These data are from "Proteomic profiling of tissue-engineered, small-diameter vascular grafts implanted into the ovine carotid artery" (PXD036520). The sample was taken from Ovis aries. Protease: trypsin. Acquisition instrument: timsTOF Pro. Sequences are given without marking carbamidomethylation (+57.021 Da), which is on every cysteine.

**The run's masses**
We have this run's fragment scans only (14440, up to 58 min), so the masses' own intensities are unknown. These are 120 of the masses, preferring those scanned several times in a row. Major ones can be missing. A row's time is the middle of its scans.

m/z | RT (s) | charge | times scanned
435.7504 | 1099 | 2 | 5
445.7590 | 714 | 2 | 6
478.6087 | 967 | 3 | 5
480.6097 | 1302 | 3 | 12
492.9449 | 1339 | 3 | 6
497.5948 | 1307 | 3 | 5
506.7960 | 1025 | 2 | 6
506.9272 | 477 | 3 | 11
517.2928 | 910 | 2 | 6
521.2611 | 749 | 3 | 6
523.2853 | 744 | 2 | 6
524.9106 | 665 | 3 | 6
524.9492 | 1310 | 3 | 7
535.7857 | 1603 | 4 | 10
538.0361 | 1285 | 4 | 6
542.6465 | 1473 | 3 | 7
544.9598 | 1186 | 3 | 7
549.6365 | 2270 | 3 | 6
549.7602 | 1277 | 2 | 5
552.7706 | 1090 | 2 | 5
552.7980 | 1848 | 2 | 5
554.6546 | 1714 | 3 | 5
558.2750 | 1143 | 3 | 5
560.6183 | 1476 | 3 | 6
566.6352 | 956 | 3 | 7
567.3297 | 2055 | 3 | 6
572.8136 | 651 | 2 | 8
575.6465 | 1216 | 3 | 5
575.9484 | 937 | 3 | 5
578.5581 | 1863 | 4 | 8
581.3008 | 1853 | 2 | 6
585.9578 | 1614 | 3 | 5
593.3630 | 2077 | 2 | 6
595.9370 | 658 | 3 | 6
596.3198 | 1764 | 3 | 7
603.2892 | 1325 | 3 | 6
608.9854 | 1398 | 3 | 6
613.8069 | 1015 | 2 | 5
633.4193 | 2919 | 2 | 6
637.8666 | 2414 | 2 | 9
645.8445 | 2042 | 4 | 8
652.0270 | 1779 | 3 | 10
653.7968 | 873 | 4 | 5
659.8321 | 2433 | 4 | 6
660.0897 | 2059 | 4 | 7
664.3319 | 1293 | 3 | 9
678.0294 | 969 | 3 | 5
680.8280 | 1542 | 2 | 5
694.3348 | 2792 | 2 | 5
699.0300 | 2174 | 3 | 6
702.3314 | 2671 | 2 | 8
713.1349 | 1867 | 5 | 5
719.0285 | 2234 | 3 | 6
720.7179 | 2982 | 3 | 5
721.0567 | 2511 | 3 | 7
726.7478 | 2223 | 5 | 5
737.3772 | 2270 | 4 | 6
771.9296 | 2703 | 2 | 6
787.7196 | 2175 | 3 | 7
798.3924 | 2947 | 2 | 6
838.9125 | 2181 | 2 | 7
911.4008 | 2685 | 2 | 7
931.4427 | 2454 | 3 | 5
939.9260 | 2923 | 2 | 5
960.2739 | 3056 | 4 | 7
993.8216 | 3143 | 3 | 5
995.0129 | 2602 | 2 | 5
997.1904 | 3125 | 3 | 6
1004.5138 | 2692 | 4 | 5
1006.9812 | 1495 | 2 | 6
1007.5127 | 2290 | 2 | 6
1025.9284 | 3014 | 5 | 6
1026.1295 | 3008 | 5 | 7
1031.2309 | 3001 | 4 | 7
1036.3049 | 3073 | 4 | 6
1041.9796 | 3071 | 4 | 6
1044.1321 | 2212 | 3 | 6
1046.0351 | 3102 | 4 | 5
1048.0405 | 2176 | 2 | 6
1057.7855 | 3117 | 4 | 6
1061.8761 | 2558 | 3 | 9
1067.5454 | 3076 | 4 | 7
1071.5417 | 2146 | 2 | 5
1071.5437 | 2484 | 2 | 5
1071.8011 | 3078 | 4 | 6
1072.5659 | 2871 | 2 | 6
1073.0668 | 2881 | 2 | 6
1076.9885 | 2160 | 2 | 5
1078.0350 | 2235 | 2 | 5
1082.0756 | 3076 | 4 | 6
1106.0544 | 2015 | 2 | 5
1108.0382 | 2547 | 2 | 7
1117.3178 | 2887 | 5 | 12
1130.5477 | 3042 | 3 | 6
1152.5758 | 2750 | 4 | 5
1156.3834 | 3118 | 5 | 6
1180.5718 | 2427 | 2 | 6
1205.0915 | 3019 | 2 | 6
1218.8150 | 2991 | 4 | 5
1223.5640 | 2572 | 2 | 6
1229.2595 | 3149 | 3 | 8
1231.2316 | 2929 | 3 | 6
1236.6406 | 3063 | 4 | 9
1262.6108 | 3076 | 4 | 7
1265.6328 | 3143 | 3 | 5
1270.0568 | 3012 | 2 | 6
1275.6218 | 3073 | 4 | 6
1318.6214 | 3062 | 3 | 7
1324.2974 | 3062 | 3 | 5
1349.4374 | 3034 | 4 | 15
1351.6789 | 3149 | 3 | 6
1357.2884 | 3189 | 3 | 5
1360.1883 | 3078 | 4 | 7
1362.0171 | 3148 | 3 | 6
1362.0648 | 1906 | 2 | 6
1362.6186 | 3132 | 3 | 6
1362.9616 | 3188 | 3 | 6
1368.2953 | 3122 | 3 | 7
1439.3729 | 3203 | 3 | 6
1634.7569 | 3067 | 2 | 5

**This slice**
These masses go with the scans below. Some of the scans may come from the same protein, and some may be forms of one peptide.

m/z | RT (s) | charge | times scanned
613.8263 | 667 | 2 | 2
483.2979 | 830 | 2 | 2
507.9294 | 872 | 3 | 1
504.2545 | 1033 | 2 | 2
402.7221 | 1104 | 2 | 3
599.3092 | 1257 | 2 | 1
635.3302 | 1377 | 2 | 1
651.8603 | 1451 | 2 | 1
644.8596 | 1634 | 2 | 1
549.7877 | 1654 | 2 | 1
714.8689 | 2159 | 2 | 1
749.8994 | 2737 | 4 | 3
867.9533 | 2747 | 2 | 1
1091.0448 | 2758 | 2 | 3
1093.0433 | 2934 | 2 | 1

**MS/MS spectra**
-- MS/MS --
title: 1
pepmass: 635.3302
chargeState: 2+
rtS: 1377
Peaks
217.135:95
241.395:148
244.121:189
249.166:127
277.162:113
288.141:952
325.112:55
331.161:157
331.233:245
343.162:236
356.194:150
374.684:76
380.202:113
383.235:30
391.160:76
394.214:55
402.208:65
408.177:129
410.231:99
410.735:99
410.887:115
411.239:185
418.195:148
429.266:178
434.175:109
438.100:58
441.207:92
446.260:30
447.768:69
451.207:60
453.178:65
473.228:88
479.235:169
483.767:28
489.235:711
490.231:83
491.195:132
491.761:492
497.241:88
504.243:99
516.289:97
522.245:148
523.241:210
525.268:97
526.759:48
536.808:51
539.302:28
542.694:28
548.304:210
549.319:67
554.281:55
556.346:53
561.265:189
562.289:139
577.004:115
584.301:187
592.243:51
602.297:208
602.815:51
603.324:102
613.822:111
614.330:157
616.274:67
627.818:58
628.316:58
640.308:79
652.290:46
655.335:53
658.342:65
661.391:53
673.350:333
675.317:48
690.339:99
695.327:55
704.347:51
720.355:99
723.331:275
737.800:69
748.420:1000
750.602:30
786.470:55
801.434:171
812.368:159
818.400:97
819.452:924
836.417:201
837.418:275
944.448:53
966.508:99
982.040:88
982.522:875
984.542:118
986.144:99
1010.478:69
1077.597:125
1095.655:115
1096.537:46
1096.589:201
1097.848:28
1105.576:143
Likeliest peptide: [Carbamyl]-MIYASSKDAIK - probable, 85%
Protein: Cofilin-1 (CFL1, Q6B7M7)
Marked peaks: y3 at 331.233, y4 at 446.260, y6 at 661.391, y7 at 748.420, y8 at 819.452, y8++ at 410.231, y9 at 982.522, y9++ at 491.761, y10++ at 548.304, b2 at 288.141, b3 at 451.207, b4 at 522.245, b9 at 1010.478, y5-H2O at 556.346, y8-H2O at 801.434, y10-H2O at 1077.597, y10-H2O++ at 539.302, SKD internal at 331.161, SSKD internal at 418.195, y8++ M+1 at 410.735

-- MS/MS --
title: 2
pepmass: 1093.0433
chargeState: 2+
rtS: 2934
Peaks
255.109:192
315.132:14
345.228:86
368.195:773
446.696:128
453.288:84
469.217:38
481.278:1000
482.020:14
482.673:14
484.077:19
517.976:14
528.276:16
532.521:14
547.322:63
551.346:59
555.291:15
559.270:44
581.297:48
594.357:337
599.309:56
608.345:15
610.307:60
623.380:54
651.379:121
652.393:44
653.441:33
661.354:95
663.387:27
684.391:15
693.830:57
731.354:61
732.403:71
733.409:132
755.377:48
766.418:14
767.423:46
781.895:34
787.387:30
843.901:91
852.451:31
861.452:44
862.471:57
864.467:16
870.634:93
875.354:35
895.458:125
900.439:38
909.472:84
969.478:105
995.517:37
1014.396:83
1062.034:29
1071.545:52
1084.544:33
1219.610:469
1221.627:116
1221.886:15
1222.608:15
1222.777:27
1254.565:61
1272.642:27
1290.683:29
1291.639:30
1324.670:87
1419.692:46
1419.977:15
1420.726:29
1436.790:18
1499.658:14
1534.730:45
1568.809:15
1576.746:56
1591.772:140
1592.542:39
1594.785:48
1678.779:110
Likeliest peptide: [Carbamyl]-PGGLLLGDEAPNFEANTTIGR - probable, 90%
Protein: Peroxiredoxin-6 (Prdx6, M4T8F1)
Marked peaks: y3 at 345.228, y5 at 547.322, y6 at 661.354, y7 at 732.403, y8 at 861.452, y11 at 1219.610, y11++ at 610.307, y13 at 1419.692, y14 at 1534.730, y17++ at 909.472, b3 at 255.109, b4 at 368.195, b5 at 481.278, b6 at 594.357, b7 at 651.379, b8 at 766.418, b9 at 895.458, b13 at 1324.670, y12-H2O at 1272.642, y16-H2O++ at 843.901, y17-H2O++ at 900.439, precursor-NH3++ at 1084.544, EAN internal at 315.132

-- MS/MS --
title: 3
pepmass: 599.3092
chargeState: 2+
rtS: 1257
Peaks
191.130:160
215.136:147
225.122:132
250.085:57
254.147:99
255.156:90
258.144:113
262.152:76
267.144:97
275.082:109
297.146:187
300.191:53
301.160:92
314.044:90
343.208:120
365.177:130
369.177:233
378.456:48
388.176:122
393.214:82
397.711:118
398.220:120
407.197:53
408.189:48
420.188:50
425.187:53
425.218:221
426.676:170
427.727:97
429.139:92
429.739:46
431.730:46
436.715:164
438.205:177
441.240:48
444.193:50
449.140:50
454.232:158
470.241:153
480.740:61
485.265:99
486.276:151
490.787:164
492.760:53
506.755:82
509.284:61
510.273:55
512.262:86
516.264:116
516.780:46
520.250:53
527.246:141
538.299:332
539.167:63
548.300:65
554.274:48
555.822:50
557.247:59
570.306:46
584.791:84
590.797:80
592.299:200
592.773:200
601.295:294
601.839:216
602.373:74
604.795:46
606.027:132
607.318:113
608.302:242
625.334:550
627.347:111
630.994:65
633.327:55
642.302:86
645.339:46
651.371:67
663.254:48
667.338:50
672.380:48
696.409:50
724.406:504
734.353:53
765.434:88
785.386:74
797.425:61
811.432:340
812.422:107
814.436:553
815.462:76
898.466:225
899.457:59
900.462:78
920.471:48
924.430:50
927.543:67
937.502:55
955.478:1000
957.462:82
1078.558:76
Likeliest peptide: ELGSSVSLYSR - confident, 99%
Protein: TNF receptor associated protein 1 (TRAP1, A0AC11CR92)
Marked peaks: y2 at 262.152, y3 at 425.218, y4 at 538.299, y5 at 625.334, y6 at 724.406, y7 at 811.432, y8 at 898.466, y9 at 955.478, y3-H2O at 407.197, y3-NH3 at 408.189, y5-H2O at 607.318, y5-NH3 at 608.302, y7-NH3++ at 397.711, b2-H2O at 225.122, b4-H2O at 369.177, b7-H2O at 642.302, a2 at 215.136, precursor-NH3++ at 590.797, LGS internal at 258.144, VSL internal at 300.191

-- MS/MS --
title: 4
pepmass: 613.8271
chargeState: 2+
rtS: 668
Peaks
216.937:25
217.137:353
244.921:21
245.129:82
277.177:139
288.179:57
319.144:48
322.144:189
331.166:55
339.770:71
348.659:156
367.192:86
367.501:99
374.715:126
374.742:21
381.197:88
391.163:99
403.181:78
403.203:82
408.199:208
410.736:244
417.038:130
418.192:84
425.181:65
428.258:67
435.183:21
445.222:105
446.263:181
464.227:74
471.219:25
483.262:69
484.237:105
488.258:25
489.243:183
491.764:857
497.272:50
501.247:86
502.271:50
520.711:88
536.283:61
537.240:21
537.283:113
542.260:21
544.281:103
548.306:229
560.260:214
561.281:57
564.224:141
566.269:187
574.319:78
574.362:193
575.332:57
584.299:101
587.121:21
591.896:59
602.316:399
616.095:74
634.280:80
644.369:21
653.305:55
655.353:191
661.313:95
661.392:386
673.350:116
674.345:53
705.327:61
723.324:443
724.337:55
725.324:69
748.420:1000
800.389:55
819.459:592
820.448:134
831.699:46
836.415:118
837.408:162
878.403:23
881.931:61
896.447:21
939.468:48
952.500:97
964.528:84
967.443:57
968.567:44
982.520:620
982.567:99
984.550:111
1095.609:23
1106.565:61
Against scan 1, this peptide measures about 43.01 Da lighter. Shared peaks include that scan's y4, y6, y7, y8, y9, y9++ and y10++. Moved by the same mass: scan 1's b2 to 245.129, b3 to 408.199.
Likeliest peptide: MIYASSKDAIK - confident, 99%
Protein: Cofilin-1 (CFL1, Q6B7M7)
Marked peaks: y4 at 446.263, y5 at 574.362, y6 at 661.392, y7 at 748.420, y7++ at 374.715, y8 at 819.459, y9 at 982.520, y9++ at 491.764, y10 at 1095.609, y10++ at 548.306, b2 at 245.129, b3 at 408.199, b5 at 566.269, b6 at 653.305, b9 at 967.443, b9++ at 484.237, y4-H2O at 428.258, y6-NH3 at 644.369, y9-H2O at 964.528, b8-H2O at 878.403, a2 at 217.137, a9 at 939.468, SSKD internal at 418.192

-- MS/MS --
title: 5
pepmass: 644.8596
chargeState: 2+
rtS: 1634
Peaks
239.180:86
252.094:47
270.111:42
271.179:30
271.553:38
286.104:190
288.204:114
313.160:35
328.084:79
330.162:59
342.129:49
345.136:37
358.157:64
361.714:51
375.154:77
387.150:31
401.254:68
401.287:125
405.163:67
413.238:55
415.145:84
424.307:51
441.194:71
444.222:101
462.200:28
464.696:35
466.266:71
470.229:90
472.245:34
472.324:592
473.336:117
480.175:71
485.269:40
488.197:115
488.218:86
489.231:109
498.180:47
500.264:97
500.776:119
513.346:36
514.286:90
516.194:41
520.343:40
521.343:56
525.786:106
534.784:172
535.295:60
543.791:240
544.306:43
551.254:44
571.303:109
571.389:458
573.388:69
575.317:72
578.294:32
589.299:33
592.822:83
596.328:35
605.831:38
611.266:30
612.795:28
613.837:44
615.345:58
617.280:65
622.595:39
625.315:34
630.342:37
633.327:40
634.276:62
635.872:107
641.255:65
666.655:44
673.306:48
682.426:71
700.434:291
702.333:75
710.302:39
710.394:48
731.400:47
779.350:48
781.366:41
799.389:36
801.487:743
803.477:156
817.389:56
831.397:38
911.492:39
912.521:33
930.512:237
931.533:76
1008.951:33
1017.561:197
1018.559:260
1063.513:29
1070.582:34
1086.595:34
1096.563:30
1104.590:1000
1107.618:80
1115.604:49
Likeliest peptide: ALSSETEVALIR - confident, 99%
Protein: Microtubule associated protein 4 (MAP4, A0AC11D9J4)
Marked peaks: y2 at 288.204, y3 at 401.287, y4 at 472.324, y5 at 571.389, y6 at 700.434, y7 at 801.487, y8 at 930.512, y9 at 1017.561, y10 at 1104.590, b8 at 817.389, y2-NH3 at 271.179, y6-H2O at 682.426, y8-H2O at 912.521, y9-NH3++ at 500.776, y10-H2O at 1086.595, y10-H2O++ at 543.791, b5-H2O at 470.229, b8-H2O at 799.389, SSET internal at 405.163, EVAL internal at 413.238

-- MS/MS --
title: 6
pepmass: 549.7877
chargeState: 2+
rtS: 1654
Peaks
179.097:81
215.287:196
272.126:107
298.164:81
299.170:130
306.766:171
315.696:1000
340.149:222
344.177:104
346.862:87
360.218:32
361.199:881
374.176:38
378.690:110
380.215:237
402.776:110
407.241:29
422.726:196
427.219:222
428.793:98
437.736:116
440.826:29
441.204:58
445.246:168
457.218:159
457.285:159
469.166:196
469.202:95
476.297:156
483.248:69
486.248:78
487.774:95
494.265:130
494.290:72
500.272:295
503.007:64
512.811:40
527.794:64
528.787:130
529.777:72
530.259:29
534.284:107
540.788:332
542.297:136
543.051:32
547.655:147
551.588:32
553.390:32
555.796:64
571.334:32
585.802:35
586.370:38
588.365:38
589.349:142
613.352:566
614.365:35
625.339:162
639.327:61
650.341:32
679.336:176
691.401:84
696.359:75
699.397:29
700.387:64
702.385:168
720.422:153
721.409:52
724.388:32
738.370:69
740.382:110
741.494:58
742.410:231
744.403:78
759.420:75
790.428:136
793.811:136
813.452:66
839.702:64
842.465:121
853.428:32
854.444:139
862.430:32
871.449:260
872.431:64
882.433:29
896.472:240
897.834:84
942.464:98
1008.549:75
Likeliest peptide: [Gln->pyro-Glu]-QVEELRWR - likely, 80%
Protein: Transmembrane protein 109 (JEQ12_011088, A0A835ZU04), if the peptide is right
Marked peaks: y2 at 361.199, y4++ at 315.696, y5 at 759.420, y5++ at 380.215, y7++ at 494.265, b3 at 340.149, b4 at 469.202, b6 at 738.370, y2-NH3 at 344.177, y3-NH3 at 500.272, y4-NH3 at 613.352, y5-NH3 at 742.410, y6-NH3 at 871.449, precursor-H2O++ at 540.788

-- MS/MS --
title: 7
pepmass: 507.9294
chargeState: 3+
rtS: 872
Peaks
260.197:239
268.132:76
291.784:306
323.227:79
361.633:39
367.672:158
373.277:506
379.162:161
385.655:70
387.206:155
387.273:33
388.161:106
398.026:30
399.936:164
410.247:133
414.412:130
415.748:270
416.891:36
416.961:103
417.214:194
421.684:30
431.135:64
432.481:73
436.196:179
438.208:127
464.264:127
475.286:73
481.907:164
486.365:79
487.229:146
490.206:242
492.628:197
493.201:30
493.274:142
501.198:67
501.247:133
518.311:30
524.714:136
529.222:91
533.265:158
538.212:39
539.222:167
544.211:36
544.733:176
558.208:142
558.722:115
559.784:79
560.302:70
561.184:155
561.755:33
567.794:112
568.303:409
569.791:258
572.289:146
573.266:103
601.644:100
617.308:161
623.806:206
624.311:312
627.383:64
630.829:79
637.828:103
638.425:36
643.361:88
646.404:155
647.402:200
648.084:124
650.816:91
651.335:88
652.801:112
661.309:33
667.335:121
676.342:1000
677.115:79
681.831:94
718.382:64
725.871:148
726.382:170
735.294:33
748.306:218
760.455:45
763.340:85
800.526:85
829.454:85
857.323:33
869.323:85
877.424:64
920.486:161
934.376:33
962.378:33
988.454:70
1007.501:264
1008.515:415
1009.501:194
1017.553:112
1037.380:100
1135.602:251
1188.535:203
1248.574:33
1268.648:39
Likeliest peptide: AVSEKSCNCLLLK - confident, 99%
Protein: phosphopyruvate hydratase (JEQ12_003735, A0A836A8M8)
Marked peaks: y2 at 260.197, y3 at 373.277, y4 at 486.365, y5 at 646.404, y7 at 920.486, y8 at 1007.501, y9 at 1135.602, y9++ at 568.303, y11++ at 676.342, y12++ at 725.871, y9-NH3++ at 559.784, y10-NH3++ at 624.311, y11-H2O++ at 667.335, CLL internal at 387.206, KSCN internal at 490.206, NCLL internal at 501.247

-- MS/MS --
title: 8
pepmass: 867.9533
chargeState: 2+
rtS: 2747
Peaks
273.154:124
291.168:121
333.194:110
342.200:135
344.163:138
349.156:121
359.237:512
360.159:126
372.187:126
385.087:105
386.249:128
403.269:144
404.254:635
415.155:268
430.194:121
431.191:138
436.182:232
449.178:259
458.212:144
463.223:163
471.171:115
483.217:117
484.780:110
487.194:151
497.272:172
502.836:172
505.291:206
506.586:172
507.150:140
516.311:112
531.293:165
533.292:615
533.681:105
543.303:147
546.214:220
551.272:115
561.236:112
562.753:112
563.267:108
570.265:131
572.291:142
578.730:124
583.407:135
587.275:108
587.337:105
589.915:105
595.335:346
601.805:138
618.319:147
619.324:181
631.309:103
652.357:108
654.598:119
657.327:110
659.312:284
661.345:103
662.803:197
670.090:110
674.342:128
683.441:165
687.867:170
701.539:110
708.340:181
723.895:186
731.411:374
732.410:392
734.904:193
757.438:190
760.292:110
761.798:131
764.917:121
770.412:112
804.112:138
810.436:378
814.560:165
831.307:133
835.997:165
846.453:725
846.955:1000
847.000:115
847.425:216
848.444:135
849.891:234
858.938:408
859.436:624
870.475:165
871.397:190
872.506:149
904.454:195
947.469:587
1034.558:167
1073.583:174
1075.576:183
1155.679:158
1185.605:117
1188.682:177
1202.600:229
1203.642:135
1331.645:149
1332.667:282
Likeliest peptide: [Carbamyl]-YNQILRIEEELGSK - probable, 90%
Protein: phosphopyruvate hydratase (JEQ12_003735, A0A836A8M8)
Marked peaks: y3 at 291.168, y4 at 404.254, y5 at 533.292, y8 at 904.454, y10++ at 587.337, y13++ at 764.917, b3 at 449.178, b8 at 1073.583, b9 at 1202.600, b9++ at 601.805, b10 at 1331.645, y3-H2O at 273.154, b5-H2O at 657.327, b9-NH3 at 1185.605, precursor-H2O++ at 858.938, precursor-NH3++ at 859.436

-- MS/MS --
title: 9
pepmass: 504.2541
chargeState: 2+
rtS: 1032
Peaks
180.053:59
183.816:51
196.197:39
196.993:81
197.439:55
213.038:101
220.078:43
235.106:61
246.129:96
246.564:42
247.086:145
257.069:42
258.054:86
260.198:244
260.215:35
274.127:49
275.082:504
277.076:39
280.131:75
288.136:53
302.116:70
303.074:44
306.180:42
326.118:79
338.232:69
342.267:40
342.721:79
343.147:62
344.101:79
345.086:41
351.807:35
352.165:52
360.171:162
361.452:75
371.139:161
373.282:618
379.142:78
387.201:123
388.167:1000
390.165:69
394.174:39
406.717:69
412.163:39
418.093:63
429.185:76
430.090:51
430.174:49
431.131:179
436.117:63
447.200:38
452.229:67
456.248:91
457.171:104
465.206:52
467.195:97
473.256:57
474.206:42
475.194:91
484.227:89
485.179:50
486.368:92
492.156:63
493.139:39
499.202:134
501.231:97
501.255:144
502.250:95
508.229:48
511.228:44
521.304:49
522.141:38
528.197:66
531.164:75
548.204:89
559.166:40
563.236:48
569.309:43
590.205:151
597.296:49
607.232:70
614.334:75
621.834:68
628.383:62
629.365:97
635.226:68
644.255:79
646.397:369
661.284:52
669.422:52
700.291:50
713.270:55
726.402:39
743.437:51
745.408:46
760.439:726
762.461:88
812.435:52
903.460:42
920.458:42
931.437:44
Against scan 7, the neutral mass is about 514.27 Da lighter. Shared peaks include that scan's y2, y3, y4 and y5.
Likeliest peptide: SCNCLLLK - confident, 99%
Protein: phosphopyruvate hydratase (JEQ12_003735, A0A836A8M8)
Marked peaks: y2 at 260.198, y3 at 373.282, y4 at 486.368, y5 at 646.397, y6 at 760.439, y7 at 920.458, b4 at 522.141, b5 at 635.226, y5-NH3 at 629.365, y7-NH3++ at 452.229, b3-H2O at 344.101, b3-NH3 at 345.086, a2 at 220.078, a5 at 607.232, NCL internal at 388.167

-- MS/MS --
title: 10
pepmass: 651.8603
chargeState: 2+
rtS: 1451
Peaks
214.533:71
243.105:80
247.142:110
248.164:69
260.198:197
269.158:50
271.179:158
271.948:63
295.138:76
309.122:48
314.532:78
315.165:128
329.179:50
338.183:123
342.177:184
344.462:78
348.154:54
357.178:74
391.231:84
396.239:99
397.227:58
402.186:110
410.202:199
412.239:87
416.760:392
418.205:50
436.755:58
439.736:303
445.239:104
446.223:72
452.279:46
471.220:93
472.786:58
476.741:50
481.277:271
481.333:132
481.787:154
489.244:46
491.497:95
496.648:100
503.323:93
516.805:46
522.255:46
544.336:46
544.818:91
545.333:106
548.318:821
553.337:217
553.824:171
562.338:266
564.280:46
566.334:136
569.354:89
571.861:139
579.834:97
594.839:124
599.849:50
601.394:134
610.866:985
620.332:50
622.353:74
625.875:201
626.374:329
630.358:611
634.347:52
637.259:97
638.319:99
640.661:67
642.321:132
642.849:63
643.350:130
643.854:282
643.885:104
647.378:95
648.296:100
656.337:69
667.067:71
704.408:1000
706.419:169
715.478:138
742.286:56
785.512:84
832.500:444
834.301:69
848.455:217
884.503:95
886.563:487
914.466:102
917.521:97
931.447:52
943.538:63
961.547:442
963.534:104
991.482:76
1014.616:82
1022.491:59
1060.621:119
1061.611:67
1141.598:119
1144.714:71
Likeliest peptide: [Carbamyl]-AGAVEKGVPLYR - probable, 85%
Protein: phosphopyruvate hydratase (JEQ12_003735, A0A836A8M8)
Marked peaks: y2 at 338.183, y4 at 548.318, y5 at 647.378, y6 at 704.408, y7 at 832.500, y7++ at 416.760, y8 at 961.547, y8++ at 481.277, y9 at 1060.621, y10++ at 566.334, y11++ at 594.839, b3 at 243.105, b4 at 342.177, b5 at 471.220, b7 at 656.337, y5-NH3 at 630.358, y8-H2O at 943.538, b7-H2O at 638.319, precursor-H2O++ at 642.849, precursor-NH3++ at 643.350, EKG internal at 315.165, GAVE internal at 357.178

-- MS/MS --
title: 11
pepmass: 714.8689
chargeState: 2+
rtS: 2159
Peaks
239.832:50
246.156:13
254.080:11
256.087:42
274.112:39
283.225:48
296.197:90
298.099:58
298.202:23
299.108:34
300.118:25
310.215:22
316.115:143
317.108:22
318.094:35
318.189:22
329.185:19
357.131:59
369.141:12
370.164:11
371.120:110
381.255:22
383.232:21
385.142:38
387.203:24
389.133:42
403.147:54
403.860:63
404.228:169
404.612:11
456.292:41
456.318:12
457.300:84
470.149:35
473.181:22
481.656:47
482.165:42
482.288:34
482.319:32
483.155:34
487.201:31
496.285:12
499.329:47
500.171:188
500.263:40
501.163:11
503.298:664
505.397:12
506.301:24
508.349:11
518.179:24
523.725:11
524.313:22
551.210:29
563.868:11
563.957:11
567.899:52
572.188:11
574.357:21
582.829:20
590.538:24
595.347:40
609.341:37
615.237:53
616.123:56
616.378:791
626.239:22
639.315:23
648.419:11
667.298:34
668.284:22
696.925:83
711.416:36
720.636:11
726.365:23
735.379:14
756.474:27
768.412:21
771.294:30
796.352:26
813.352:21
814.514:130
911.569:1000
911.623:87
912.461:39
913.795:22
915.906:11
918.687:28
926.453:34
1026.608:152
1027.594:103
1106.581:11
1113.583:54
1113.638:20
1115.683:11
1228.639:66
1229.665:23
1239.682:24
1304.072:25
Likeliest peptide: [Acetyl]-SADSDPVVIVSAAR - confident, 99%
Protein: Uncharacterized protein (JEQ12_018983, A0A6P7EDZ0)
Marked peaks: y2 at 246.156, y4 at 404.228, y5 at 503.298, y6 at 616.378, y8 at 814.514, y9 at 911.569, y9++ at 456.292, y10 at 1026.608, y11 at 1113.638, y12 at 1228.639, b3 at 316.115, b4 at 403.147, b5 at 518.179, b6 at 615.237, b8 at 813.352, b9 at 926.453, y4-NH3 at 387.203, b3-H2O at 298.099, b4-H2O at 385.142, b5-H2O at 500.171, PVV internal at 296.197, SDP internal at 300.118, DSD internal at 318.094, VSAA internal at 329.185, ADSD internal at 389.133, PVVIV internal at 508.349

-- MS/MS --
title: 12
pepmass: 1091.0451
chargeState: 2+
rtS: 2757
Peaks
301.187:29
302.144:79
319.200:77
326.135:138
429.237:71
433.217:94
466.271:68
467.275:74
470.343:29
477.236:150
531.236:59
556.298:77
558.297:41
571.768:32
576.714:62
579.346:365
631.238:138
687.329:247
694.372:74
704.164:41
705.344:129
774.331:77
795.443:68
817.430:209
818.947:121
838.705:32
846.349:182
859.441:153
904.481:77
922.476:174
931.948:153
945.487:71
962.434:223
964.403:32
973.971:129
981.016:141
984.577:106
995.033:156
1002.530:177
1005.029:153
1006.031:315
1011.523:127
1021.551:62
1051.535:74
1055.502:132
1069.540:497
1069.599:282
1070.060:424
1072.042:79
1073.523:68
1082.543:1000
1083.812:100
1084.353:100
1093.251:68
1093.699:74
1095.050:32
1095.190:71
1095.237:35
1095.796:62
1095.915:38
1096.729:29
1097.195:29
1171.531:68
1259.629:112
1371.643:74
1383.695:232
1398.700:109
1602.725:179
Likeliest peptide: [Carbamyl]-EIFDSRGNPTVEVDLFTAK - probable, 85%
Protein: phosphopyruvate hydratase (JEQ12_003735, A0A836A8M8)
Marked peaks: y3 at 319.200, y4 at 466.271, y5 at 579.346, y6 at 694.372, y8 at 922.476, y9 at 1021.551, y15++ at 817.430, y18++ at 1005.029, b8 at 962.434, b14 at 1602.725, b16++ at 931.948, y3-H2O at 301.187, y8-H2O at 904.481, b6-NH3 at 774.331, b10-H2O++ at 571.768, b12-NH3 at 1371.643, b17-NH3++ at 973.971, precursor-NH3++ at 1082.543, TVEV internal at 429.237, DLFT internal at 477.236

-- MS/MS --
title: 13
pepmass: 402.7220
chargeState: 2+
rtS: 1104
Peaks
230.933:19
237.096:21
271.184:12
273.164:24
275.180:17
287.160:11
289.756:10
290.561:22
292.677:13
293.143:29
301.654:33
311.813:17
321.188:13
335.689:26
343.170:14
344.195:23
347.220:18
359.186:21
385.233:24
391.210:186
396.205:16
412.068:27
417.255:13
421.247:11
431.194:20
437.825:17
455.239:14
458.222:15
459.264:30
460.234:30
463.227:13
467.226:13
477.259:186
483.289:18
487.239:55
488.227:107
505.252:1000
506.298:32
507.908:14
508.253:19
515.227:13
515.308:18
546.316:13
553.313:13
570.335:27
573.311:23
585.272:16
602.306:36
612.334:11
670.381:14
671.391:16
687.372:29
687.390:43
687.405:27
Likeliest peptide: SFRNPLA - likely, 80%
Protein: phosphopyruvate hydratase (JEQ12_003735, A0A836A8M8), if the peptide is right
Marked peaks: y5 at 570.335, b3 at 391.210, b4 at 505.252, b5 at 602.306, b5++ at 301.654, y5-NH3 at 553.313, b4-H2O at 487.239, b4-NH3 at 488.227, b5-NH3++ at 293.143, a4 at 477.259

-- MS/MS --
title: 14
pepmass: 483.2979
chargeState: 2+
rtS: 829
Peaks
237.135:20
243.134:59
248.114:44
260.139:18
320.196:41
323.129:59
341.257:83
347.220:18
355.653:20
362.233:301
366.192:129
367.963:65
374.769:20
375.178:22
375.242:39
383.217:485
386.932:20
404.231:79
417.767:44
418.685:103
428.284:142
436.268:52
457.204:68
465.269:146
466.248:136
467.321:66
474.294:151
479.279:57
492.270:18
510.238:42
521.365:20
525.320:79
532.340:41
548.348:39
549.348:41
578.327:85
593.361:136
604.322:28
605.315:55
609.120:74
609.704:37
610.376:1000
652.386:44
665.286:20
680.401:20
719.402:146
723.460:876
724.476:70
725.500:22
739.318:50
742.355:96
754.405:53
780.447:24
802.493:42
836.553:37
Likeliest peptide: [Acetyl]-SILKVHAR - probable, 85%
Protein: phosphopyruvate hydratase (JEQ12_003735, A0A836A8M8)
Marked peaks: y3 at 383.217, y5 at 610.376, y6 at 723.460, y6++ at 362.233, y7 at 836.553, b2 at 243.134, y3-NH3 at 366.192, y5-NH3 at 593.361, precursor-H2O++ at 474.294, VH internal at 237.135, LKV internal at 341.257, KVHA internal at 436.268

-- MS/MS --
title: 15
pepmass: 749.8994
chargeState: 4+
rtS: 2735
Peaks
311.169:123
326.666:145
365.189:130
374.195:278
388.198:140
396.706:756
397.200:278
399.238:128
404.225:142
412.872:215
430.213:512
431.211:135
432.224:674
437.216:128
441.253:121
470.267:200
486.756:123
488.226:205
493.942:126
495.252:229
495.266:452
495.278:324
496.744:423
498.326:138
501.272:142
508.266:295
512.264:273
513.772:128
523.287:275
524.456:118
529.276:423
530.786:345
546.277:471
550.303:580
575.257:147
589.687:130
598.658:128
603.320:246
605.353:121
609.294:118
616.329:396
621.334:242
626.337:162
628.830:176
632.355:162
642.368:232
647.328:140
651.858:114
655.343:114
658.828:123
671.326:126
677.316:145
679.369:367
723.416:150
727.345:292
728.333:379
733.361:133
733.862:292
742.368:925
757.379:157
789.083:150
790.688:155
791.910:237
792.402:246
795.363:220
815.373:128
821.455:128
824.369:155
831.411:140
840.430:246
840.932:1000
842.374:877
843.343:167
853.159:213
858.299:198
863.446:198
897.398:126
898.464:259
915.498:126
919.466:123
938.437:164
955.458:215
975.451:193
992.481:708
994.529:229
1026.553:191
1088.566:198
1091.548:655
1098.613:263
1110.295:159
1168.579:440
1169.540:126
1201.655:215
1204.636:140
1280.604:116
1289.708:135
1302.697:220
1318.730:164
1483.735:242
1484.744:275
Likeliest peptide: HIADLAGNAEVILPVPAFNVINGGSHAGN[Deamidated]K - possible, 45% / HIADLAGNAEVILPVPAFNVIN[Deamidated]GGSHAGNK - possible, 45%
The doubt is over which residue is modified.
Protein: phosphopyruvate hydratase (JEQ12_003735, A0A836A8M8)
Marked peaks, assuming the first: y8 at 728.333, y9 at 842.374, y10 at 955.458, y12 at 1168.579, y15 at 1483.735, y15++ at 742.368, y15+++ at 495.252, y16++ at 791.910, y17++ at 840.430, b4 at 437.216, b5 at 550.303, b6 at 621.334, b6++ at 311.169, b8 at 792.402, b8++ at 396.706, b9 at 863.446, b9++ at 432.224, b10 at 992.481, b10++ at 496.744, b11 at 1091.548, b11++ at 546.277, b12 at 1204.636, y9-H2O at 824.369, y10-NH3 at 938.437, y15-H2O++ at 733.361, y15-NH3++ at 733.862, y17-H2O++ at 831.411, y20-NH3++ at 994.529, b6-H2O at 603.320, b8-NH3++ at 388.198, b10-NH3 at 975.451, b10-NH3++ at 488.226, PAFNV internal at 529.276, y15 M+1 at 1484.744

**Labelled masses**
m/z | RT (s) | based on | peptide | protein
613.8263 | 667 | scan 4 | MIYASSKDAIK | CFL1
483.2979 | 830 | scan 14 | [Acetyl]-SILKVHAR | phosphopyruvate hydratase (A0A836A8M8)
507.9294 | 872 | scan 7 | AVSEKSCNCLLLK | phosphopyruvate hydratase (A0A836A8M8)
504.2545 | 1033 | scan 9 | SCNCLLLK | phosphopyruvate hydratase (A0A836A8M8)
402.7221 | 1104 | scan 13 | SFRNPLA (uncertain) | phosphopyruvate hydratase (A0A836A8M8), if the peptide is right
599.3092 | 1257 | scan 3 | ELGSSVSLYSR | TRAP1
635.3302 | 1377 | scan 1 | [Carbamyl]-MIYASSKDAIK | CFL1
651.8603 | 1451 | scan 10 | [Carbamyl]-AGAVEKGVPLYR | phosphopyruvate hydratase (A0A836A8M8)
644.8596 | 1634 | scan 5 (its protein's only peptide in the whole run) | ALSSETEVALIR | MAP4 (rests on one peptide)
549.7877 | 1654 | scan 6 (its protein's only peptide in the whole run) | [Gln->pyro-Glu]-QVEELRWR (uncertain) | Transmembrane protein 109 (A0A835ZU04), if the peptide is right (rests on one peptide)
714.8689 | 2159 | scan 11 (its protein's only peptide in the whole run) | [Acetyl]-SADSDPVVIVSAAR | Uncharacterized protein (A0A6P7EDZ0) (rests on one peptide)
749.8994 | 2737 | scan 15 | HIADLAGNAEVILPVPAFNVINGGSHAGN[Deamidated]K (site uncertain) | phosphopyruvate hydratase (A0A836A8M8)
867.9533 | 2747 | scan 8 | [Carbamyl]-YNQILRIEEELGSK | phosphopyruvate hydratase (A0A836A8M8)
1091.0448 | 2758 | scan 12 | [Carbamyl]-EIFDSRGNPTVEVDLFTAK | phosphopyruvate hydratase (A0A836A8M8)
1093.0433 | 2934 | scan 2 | [Carbamyl]-PGGLLLGDEAPNFEANTTIGR | Prdx6

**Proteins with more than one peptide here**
- Scans 7, 8, 9, 10, 12, 14 and 15: 7 peptides of phosphopyruvate hydratase (JEQ12_003735, A0A836A8M8). These scans cover residues 19-45, 138-179, 348-360 and 424-437 of its 451 residues. Scan 13 may belong here too.